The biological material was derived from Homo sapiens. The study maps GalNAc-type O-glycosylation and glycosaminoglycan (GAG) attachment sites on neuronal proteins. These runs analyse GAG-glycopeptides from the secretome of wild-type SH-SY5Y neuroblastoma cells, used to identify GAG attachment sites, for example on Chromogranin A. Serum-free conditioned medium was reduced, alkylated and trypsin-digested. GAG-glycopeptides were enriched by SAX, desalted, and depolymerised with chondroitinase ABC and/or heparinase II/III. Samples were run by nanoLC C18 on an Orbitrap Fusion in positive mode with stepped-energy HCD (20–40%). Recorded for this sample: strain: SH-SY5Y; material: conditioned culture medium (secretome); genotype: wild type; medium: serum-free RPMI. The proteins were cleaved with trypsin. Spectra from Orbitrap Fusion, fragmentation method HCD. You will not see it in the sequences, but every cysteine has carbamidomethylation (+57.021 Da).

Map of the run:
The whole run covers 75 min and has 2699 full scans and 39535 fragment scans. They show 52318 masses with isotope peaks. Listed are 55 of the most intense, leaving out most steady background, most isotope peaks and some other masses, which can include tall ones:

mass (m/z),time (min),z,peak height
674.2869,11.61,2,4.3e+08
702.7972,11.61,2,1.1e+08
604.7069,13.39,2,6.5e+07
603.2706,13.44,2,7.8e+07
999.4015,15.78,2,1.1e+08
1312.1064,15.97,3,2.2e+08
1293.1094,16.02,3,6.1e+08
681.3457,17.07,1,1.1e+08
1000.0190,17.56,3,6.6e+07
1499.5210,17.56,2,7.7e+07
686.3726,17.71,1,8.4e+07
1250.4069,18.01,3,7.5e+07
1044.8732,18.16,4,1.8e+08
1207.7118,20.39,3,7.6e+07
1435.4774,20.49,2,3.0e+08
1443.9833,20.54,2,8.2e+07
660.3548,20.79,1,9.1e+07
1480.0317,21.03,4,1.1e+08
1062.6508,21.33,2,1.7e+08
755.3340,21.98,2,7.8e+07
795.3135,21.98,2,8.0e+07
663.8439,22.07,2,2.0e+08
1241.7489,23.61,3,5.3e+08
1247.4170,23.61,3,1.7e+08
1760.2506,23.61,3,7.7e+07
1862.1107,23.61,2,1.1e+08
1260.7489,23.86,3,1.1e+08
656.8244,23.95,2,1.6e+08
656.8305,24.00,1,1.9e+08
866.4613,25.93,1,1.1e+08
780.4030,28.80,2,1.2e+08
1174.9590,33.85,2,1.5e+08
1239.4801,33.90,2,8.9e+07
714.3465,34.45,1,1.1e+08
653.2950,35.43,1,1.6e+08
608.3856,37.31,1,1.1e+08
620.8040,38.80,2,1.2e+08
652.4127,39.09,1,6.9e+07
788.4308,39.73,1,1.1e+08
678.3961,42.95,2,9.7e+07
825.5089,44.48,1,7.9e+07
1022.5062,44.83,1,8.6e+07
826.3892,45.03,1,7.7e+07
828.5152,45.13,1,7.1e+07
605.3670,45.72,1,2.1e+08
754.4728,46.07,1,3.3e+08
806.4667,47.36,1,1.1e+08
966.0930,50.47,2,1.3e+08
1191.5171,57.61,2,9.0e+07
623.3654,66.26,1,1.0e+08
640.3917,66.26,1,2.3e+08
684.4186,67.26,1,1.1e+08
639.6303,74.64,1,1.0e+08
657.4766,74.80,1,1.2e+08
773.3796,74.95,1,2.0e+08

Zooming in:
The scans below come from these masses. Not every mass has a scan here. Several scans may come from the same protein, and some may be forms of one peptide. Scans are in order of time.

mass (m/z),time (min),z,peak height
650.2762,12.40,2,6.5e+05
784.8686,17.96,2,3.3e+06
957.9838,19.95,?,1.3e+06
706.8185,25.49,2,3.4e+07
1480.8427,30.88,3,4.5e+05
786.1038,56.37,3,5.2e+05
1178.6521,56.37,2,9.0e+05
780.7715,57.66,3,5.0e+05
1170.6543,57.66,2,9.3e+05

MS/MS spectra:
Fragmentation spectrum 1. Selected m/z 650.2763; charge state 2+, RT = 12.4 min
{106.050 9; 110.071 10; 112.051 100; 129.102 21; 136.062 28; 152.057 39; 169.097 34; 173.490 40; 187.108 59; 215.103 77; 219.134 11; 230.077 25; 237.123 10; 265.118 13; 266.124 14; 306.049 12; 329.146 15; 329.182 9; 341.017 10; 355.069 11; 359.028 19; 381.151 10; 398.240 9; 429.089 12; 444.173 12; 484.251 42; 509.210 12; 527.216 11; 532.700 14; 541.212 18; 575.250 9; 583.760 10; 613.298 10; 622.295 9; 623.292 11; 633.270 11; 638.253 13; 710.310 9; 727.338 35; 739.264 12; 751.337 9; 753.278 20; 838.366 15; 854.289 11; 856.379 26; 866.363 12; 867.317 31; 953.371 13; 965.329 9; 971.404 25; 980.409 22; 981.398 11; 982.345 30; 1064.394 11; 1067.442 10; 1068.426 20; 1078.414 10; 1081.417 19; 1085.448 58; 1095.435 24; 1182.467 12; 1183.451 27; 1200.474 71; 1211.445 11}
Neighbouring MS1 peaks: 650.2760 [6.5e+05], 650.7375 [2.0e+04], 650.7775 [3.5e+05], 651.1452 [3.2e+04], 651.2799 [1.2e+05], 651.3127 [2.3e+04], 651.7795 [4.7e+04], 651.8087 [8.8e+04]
ID: VDNDENEHQLS
Match confidence: 99%
Source protein: Nucleophosmin (NPM1, P06748)
Matched peaks: y1 106.050, immonium H 110.071, a2 187.108, b2 215.103, y2 219.134, internal DN 230.077, internal HQ 266.124, b3 329.146, y3-H2O 329.182, internal NEH 381.151, b4 444.173, y4 484.251, internal NEHQ 509.210, b9-NH3²⁺ 532.700, b9²⁺ 541.212, y5 613.298, y6-NH3 710.310, y6 727.338, y7-H2O 838.366, y7 856.379, y8 971.404, b9-NH3 1064.394, y9-H2O 1067.442, y9-NH3 1068.426, b9 1081.417, y9 1085.448, y10-H2O 1182.467, y10-NH3 1183.451, y10 1200.474

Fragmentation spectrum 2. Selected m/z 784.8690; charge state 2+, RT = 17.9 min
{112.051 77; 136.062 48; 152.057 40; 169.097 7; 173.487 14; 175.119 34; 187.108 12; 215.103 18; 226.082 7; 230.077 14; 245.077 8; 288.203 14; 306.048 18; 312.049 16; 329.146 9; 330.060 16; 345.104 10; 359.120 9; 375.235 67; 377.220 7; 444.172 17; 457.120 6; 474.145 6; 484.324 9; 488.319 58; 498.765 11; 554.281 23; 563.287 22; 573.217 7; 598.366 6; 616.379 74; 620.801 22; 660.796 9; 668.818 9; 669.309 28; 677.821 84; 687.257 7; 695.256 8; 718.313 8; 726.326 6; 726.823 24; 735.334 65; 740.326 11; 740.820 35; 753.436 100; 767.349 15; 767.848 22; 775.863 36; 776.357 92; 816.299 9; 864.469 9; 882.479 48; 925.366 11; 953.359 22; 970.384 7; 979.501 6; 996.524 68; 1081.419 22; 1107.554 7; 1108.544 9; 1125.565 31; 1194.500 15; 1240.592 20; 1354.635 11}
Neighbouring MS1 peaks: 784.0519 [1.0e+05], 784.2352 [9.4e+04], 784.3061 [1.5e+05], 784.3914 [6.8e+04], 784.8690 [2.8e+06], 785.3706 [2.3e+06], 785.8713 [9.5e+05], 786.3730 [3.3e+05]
Compared with scan 1, the neutral mass is about 269.19 Da heavier. The peaks in common include that scan's b2, b3, b4 and b9. Moved by the same mass: that scan's y1 to 375.235 (y3 here), y2 to 488.319 (y4 here), y4 to 753.436 (y6 here), y5 to 882.479 (y7 here), y6 to 996.524 (y8 here).
ID: VDNDENEHQLSLR
Match confidence: 99%
Source protein: Nucleophosmin (NPM1, P06748)
Matched peaks: y1 175.119, a2 187.108, b2 215.103, internal DN 230.077, internal DE 245.077, y2 288.203, b3 329.146, internal DND 345.104, internal NDE 359.120, y3 375.235, y6²⁺ 377.220, b4 444.172, internal DNDE 474.145, y4 488.319, y8²⁺ 498.765, y9-H2O²⁺ 554.281, y9²⁺ 563.287, b5 573.217, y5-H2O 598.366, y5 616.379, y10²⁺ 620.801, y11-H2O²⁺ 668.818, y11-NH3²⁺ 669.309, y11²⁺ 677.821, b6 687.257, y12-H2O²⁺ 726.326, y12-NH3²⁺ 726.823, y12²⁺ 735.334, y6 753.436, precursor-H2O²⁺ 775.863, precursor-NH3²⁺ 776.357, b7 816.299, y7-H2O 864.469, y7 882.479, a8 925.366, b8 953.359, y8-NH3 979.501, y8 996.524, b9 1081.419, y9-H2O 1107.554, y9-NH3 1108.544, y9 1125.565, b10 1194.500, y10 1240.592, y11 1354.635

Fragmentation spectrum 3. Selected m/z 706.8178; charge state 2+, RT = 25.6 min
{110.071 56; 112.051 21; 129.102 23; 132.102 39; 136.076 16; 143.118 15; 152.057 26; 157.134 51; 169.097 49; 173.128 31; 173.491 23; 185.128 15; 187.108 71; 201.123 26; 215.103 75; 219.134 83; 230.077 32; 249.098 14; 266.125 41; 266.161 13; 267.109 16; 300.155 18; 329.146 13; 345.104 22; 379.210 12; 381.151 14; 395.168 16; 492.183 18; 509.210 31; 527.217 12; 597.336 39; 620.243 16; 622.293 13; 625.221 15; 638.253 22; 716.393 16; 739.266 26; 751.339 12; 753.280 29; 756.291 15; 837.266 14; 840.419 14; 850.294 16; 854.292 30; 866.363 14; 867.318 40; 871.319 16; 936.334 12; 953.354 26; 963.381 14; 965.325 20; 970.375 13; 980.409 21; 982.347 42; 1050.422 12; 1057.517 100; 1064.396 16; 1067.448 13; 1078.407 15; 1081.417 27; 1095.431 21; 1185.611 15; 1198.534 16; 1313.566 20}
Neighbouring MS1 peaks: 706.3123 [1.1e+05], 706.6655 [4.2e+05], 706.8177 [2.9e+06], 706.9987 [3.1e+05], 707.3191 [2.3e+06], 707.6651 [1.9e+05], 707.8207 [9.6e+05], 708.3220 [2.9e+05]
Against scan 1, this peptide measures about 113.08 Da heavier. The peaks in common include scan 1's b2, b3 and b9. Shifted by that mass: that scan's y1 to 219.134 (y2 here), y4 to 597.336 (y5 here), y6 to 840.419 (y7 here), y9 to 1198.534 (y10 here), y10 to 1313.566 (y11 here).
ID: VDNDENEHQLSL
Match confidence: 99%
Source protein: Nucleophosmin (NPM1, P06748)
Matched peaks: immonium H 110.071, y1 132.102, a2 187.108, y2-H2O 201.123, b2 215.103, y2 219.134, b3 329.146, internal DND 345.104, internal HQL 379.210, internal NEH 381.151, internal EHQ 395.168, internal NEHQ 509.210, y5 597.336, y7 840.419, b8-NH3 936.334, b8 953.354, b9-NH3 1064.396, b9 1081.417, y10 1198.534, y11 1313.566

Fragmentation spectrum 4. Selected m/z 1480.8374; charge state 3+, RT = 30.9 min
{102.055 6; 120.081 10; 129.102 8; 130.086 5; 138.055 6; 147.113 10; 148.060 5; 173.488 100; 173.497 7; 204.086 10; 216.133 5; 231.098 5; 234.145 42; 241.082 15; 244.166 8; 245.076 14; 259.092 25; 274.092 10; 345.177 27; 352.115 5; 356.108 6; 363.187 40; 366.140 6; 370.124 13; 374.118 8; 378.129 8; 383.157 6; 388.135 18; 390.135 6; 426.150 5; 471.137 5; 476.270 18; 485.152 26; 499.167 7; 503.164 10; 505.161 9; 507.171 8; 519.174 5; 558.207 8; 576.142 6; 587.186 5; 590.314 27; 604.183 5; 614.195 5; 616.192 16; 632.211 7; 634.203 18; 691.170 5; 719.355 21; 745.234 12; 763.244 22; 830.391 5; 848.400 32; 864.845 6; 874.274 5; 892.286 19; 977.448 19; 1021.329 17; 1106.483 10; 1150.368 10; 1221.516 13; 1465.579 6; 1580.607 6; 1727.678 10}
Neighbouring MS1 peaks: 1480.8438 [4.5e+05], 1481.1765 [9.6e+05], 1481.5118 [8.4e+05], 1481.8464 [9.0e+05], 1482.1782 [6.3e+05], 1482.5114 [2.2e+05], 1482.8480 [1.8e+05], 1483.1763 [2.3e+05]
ID: EEEDMEEEENDDDDDDDDEEDGVFDDEDEEEENIESK
Match confidence: 99%
Source protein: RNA-binding protein 28 (RBM28, Q9NW13)
Matched peaks: a1 102.055, immonium F 120.081, y1-H2O 129.102, y1-NH3 130.086, y1 147.113, y2-H2O 216.133, a2 231.098, y2 234.145, b2-H2O 241.082, internal ED 245.076, b2 259.092, y3-H2O 345.177, internal EED-H2O 356.108, y3 363.187, b3-H2O 370.124, internal EED 374.118, internal FDD 378.129, b3 388.135, internal MEE 390.135, y4 476.270, b4-H2O 485.152, b4 503.164, internal EEDM 505.161, internal FDDE 507.171, internal MEEE 519.174, y5 590.314, b5-H2O 616.192, b5 634.203, y6 719.355, b6-H2O 745.234, b6 763.244, y7-H2O 830.391, y7 848.400, b7-H2O 874.274, b7 892.286, y8 977.448, b8 1021.329, y9 1106.483, b9 1150.368, y10 1221.516, y12 1465.579, y13 1580.607, y14 1727.678

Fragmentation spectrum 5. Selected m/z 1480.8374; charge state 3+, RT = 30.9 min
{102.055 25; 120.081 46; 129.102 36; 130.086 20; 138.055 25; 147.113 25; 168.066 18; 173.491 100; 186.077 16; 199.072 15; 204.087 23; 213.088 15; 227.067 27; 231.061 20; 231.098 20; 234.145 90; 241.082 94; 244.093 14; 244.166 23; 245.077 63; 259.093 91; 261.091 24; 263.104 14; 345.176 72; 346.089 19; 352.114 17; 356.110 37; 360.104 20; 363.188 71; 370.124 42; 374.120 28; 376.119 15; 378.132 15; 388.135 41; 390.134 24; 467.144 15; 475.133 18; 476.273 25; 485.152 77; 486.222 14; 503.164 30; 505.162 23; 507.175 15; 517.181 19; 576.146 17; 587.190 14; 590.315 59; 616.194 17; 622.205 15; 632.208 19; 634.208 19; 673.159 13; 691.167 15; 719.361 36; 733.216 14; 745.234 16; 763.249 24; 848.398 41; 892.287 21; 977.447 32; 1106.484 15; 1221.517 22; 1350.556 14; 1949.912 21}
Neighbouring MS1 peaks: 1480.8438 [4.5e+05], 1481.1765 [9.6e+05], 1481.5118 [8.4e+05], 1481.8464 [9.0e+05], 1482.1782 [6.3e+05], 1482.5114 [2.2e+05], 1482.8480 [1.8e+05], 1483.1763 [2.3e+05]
Same precursor as scan 4 and at about the same time. Recurring here: scan 4's y3, y4, y5, y6, y7, y8, y9 and y10.
ID: EEEDMEEEENDDDDDDDDEEDGVFDDEDEEEENIESK
Match confidence: 90%
Source protein: RNA-binding protein 28 (RBM28, Q9NW13)
Matched peaks: a1 102.055, immonium F 120.081, y1-H2O 129.102, y1-NH3 130.086, y1 147.113, internal ED-H2O 227.067, internal DD 231.061, a2 231.098, y2 234.145, b2-H2O 241.082, internal EN 244.093, internal ED 245.077, b2 259.093, internal ME 261.091, internal FD 263.104, y3-H2O 345.176, internal DDD 346.089, internal EED-H2O 356.110, internal DDE 360.104, y3 363.188, b3-H2O 370.124, internal EED 374.120, internal EDM 376.119, internal FDD 378.132, b3 388.135, internal MEE 390.134, internal DDDE 475.133, y4 476.273, b4-H2O 485.152, internal EENI 486.222, b4 503.164, internal EEDM 505.162, internal FDDE 507.175, internal EEEE 517.181, y5 590.315, b5-H2O 616.194, b5 634.208, y6 719.361, b6-H2O 745.234, b6 763.249, y7 848.398, b7 892.287, y8 977.447, y9 1106.484, y10 1221.517, y11 1350.556

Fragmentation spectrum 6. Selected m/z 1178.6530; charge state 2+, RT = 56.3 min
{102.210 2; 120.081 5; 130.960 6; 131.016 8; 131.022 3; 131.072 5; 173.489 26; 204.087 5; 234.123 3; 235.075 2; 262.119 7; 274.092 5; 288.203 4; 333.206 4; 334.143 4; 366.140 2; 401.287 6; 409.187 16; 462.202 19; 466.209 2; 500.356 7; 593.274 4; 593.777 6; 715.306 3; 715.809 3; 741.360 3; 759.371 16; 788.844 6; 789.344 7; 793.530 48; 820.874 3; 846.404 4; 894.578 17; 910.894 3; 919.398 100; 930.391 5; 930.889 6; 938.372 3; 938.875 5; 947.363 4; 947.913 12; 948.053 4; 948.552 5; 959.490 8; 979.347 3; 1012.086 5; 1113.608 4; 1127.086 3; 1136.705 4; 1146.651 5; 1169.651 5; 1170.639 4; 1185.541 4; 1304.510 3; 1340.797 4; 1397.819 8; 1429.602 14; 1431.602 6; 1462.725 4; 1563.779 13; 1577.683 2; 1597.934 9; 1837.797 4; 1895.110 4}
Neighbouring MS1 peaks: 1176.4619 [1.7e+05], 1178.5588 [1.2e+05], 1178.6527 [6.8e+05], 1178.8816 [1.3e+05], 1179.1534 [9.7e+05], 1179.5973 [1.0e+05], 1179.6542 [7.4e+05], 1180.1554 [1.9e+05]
ID: M(ox)SVQPTVSLGGFEITPPVVLRL
Match confidence: 99%
Source protein: Nucleophosmin (NPM1, P06748)
Matched peaks: immonium F 120.081, b2 235.075, internal GGF 262.119, y2 288.203, b3 334.143, y3 401.287, b4 462.202, y4 500.356, b7-H2O 741.360, b7 759.371, y7 793.530, b8 846.404, y8 894.578, y18²⁺ 948.053, y18²⁺ M+1 948.552, b9 959.490, y19²⁺ 1012.086, y10 1136.705, precursor-CH4SO²⁺ 1146.651, precursor-H2O²⁺ 1169.651, y12 1340.797, y13 1397.819, b14 1462.725, b15 1563.779, y15 1597.934, y18 1895.110

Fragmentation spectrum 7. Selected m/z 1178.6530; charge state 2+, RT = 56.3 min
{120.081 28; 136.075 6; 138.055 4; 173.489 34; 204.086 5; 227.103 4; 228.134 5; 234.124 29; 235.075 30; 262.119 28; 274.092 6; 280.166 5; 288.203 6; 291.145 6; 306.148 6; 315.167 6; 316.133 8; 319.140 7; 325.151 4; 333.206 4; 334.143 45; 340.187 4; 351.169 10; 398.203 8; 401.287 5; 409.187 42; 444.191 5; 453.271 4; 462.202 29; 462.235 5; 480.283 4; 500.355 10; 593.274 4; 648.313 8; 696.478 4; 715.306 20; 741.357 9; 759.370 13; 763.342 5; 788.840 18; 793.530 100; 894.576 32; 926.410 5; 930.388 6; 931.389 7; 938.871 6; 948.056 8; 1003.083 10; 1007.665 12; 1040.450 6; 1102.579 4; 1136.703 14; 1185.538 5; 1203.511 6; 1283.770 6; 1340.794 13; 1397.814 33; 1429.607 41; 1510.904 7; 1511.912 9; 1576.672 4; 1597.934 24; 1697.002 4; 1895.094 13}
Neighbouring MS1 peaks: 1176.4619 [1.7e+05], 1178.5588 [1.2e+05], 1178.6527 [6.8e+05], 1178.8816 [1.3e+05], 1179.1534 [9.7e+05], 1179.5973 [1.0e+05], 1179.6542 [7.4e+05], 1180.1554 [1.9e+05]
The same precursor as scan 6 and at about the same time. Recurring here: scan 6's y7, y8, y10, y12, y13, y15, y18 and y18²⁺.
ID: M(ox)SVQPTVSLGGFEITPPVVLRL
Match confidence: 99%
Source protein: Nucleophosmin (NPM1, P06748)
Matched peaks: immonium F 120.081, internal VQ 228.134, b2 235.075, internal GGF 262.119, y2 288.203, a3 306.148, internal SVQ 315.167, b3-H2O 316.133, b3 334.143, b4-CH4SO 398.203, y3 401.287, b4-H2O 444.191, b4 462.202, y4 500.355, y6 696.478, b7-H2O 741.357, b7 759.370, y7 793.530, y8 894.576, y18²⁺ 948.056, y19-H2O²⁺ 1003.083, y9 1007.665, y10 1136.703, y11 1283.770, y12 1340.794, y13 1397.814, y14 1510.904, y14 M+1 1511.912, y15 1597.934, y16 1697.002, y18 1895.094

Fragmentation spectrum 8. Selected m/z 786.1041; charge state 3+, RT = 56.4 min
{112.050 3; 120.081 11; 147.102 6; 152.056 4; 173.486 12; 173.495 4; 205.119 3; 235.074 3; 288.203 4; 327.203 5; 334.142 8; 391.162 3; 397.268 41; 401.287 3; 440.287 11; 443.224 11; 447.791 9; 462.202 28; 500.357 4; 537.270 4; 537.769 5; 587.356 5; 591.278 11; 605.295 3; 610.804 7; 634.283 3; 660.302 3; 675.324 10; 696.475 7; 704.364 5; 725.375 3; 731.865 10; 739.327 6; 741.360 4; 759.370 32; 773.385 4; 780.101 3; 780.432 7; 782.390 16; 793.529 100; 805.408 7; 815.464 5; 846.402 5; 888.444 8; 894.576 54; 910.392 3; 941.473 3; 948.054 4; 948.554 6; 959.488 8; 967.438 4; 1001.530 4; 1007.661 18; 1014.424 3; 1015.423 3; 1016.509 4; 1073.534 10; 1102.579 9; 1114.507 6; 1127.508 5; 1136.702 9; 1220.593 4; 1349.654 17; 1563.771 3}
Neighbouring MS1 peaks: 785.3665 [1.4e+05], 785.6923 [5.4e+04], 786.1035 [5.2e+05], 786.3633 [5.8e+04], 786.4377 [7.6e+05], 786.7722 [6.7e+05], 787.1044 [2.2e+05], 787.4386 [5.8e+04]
Same neutral mass as scan 6, at another charge and at about the same time. Recurring here: that scan's b15, y2, y3, y4, y7, y8, y10 and y18²⁺.
ID: M(ox)SVQPTVSLGGFEITPPVVLRL
Match confidence: 99%
Source protein: Nucleophosmin (NPM1, P06748)
Matched peaks: immonium F 120.081, b2 235.074, y2 288.203, b3 334.142, internal GGFE 391.162, y7²⁺ 397.268, y3 401.287, y8²⁺ 447.791, b4 462.202, y4 500.357, b6 660.302, y6 696.475, b7-H2O 741.360, b7 759.370, precursor-H2O³⁺ 780.101, precursor-NH3³⁺ 780.432, y7 793.529, b8 846.402, y8 894.576, b9-H2O 941.473, y18²⁺ 948.054, y18²⁺ M+1 948.554, b9 959.488, y9 1007.661, b10 1016.509, b11 1073.534, y10 1136.702, b12 1220.593, b15 1563.771

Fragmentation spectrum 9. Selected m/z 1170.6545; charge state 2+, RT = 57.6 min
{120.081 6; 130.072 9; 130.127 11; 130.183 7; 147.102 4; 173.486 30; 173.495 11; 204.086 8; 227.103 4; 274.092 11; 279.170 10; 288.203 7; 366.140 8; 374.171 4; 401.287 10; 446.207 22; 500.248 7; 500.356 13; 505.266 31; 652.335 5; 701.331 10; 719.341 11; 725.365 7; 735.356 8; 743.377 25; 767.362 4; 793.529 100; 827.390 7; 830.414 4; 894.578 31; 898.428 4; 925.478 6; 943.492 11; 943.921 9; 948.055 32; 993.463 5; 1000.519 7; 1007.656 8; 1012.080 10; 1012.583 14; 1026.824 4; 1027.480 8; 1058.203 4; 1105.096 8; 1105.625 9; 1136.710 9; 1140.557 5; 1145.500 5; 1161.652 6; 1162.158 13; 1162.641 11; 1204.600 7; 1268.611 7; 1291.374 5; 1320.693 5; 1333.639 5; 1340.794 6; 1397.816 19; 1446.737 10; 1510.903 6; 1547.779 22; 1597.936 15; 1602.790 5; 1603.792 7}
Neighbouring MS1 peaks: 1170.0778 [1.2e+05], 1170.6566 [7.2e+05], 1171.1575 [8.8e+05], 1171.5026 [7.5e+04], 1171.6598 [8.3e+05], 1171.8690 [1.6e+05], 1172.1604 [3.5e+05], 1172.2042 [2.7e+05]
Against scan 8, this peptide measures about 16.00 Da lighter. Shared peaks include that scan's y2, y3, y4, y7, y8, y9, y10 and y18²⁺. Moved by the same mass: that scan's b4 to 446.207, b7 to 743.377, b8 to 830.414, b9 to 943.492, b10 to 1000.519.
ID: MSVQPTVSLGGFEITPPVVLRL
Match confidence: 99%
Source protein: Nucleophosmin (NPM1, P06748)
Matched peaks: immonium F 120.081, y2 288.203, y3 401.287, b4 446.207, y4 500.356, b7-H2O 725.365, b7 743.377, y7 793.529, b8 830.414, y8 894.578, b9-H2O 925.478, b9 943.492, y18²⁺ 948.055, b10 1000.519, y9 1007.656, y19²⁺ 1012.080, y19²⁺ M+1 1012.583, y10 1136.710, precursor-H2O²⁺ 1161.652, precursor-H2O²⁺ M+1 1162.158, b12 1204.600, b13 1333.639, y12 1340.794, y13 1397.816, b14 1446.737, y14 1510.903, b15 1547.779, y15 1597.936

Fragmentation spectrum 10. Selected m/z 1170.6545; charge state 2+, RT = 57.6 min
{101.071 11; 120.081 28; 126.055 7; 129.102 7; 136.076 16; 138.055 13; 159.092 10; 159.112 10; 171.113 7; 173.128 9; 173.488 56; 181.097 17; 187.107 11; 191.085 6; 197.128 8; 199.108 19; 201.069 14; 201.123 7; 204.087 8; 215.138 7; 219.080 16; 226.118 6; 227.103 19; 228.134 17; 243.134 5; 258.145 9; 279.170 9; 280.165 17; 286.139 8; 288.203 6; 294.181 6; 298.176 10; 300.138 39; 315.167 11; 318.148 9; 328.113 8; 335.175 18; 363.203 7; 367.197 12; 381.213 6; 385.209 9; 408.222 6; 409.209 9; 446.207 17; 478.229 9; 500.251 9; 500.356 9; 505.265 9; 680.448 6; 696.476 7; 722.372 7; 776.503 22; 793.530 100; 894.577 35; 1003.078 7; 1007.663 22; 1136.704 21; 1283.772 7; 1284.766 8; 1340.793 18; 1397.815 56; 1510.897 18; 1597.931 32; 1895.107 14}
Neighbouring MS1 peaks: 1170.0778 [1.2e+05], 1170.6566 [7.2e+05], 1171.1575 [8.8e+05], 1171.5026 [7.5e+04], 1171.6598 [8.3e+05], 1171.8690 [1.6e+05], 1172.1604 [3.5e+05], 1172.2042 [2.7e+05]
Same precursor as scan 9 and at about the same time. The peaks in common include that scan's y7, y8, y9, y10, y12, y13, y14 and y15.
ID: MSVQPTVSLGGFEITPPVVLRL
Match confidence: 99%
Source protein: Nucleophosmin (NPM1, P06748)
Matched peaks: immonium Q 101.071, immonium F 120.081, internal SV-CO 159.112, internal LG 171.113, internal TV-CO 173.128, internal PT-H2O 181.097, internal SV 187.107, a2 191.085, internal PV 197.128, internal PT 199.108, b2-H2O 201.069, internal TV 201.123, internal IT 215.138, b2 219.080, internal QP 226.118, internal VQ 228.134, internal EI 243.134, internal SLG 258.145, internal PTV-H2O 280.165, y2 288.203, internal PPV 294.181, internal PTV 298.176, b3-H2O 300.138, internal SVQ 315.167, b3 318.148, internal PTVS 385.209, b4 446.207, y4 500.356, y6 696.476, y7-NH3 776.503, y7 793.530, y8 894.577, y19-H2O²⁺ 1003.078, y9 1007.663, y10 1136.704, y11 1283.772, y11 M+1 1284.766, y12 1340.793, y13 1397.815, y14 1510.897, y15 1597.931, y18 1895.107

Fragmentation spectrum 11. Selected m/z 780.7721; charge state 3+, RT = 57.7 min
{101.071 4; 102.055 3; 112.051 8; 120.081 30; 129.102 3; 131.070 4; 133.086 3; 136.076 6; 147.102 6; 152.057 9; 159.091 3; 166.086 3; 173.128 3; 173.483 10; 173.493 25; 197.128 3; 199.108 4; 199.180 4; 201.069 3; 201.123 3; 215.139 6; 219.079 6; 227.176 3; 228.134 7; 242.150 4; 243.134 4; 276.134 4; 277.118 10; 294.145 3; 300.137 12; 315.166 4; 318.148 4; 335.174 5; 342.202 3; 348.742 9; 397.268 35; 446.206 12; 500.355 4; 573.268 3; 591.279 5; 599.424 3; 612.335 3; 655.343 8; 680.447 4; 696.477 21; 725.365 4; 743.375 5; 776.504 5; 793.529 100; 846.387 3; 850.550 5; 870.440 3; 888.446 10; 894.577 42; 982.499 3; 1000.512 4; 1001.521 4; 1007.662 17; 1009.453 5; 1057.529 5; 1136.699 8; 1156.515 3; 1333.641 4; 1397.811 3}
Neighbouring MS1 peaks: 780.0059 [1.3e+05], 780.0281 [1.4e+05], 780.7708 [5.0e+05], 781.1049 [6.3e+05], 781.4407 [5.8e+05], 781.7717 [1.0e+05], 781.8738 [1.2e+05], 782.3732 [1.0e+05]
The same neutral mass as scan 9, at another charge and at about the same time. The peaks in common include that scan's b10, b13, y4, y7, y8, y9, y10 and y13.
ID: MSVQPTVSLGGFEITPPVVLRL
Match confidence: 99%
Source protein: Nucleophosmin (NPM1, P06748)
Matched peaks: immonium Q 101.071, immonium E 102.055, immonium F 120.081, internal TV-CO 173.128, internal PV 197.128, internal PT 199.108, b2-H2O 201.069, internal TV 201.123, internal IT 215.139, b2 219.079, internal VQ 228.134, internal EI 243.134, internal FE 277.118, b3-H2O 300.137, internal SVQ 315.166, b3 318.148, y6²⁺ 348.742, y7²⁺ 397.268, b4 446.206, y4 500.355, y5 599.424, y6 696.477, b7-H2O 725.365, b7 743.375, y7-NH3 776.504, y7 793.529, y8 894.577, b10-H2O 982.499, b10 1000.512, b10 M+1 1001.521, y9 1007.662, b11 1057.529, y10 1136.699, b13 1333.641, y13 1397.811

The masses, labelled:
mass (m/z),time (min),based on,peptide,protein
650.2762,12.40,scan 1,VDNDENEHQLS,NPM1
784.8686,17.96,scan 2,VDNDENEHQLSLR,NPM1
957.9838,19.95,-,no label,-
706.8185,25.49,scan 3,VDNDENEHQLSL,NPM1
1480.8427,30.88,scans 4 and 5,EEEDMEEEENDDDDDDDDEEDGVFDDEDEEEENIESK,RBM28
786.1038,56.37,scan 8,M(ox)SVQPTVSLGGFEITPPVVLRL,NPM1
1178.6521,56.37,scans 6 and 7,M(ox)SVQPTVSLGGFEITPPVVLRL,NPM1
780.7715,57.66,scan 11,MSVQPTVSLGGFEITPPVVLRL,NPM1
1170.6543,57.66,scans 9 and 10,MSVQPTVSLGGFEITPPVVLRL,NPM1

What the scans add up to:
- Scans 1, 2, 3, 6, 7, 8, 9, 10 and 11: 4 peptides of Nucleophosmin (NPM1, P06748). These scans cover residues 33-45 and 81-102 of its 294 residues.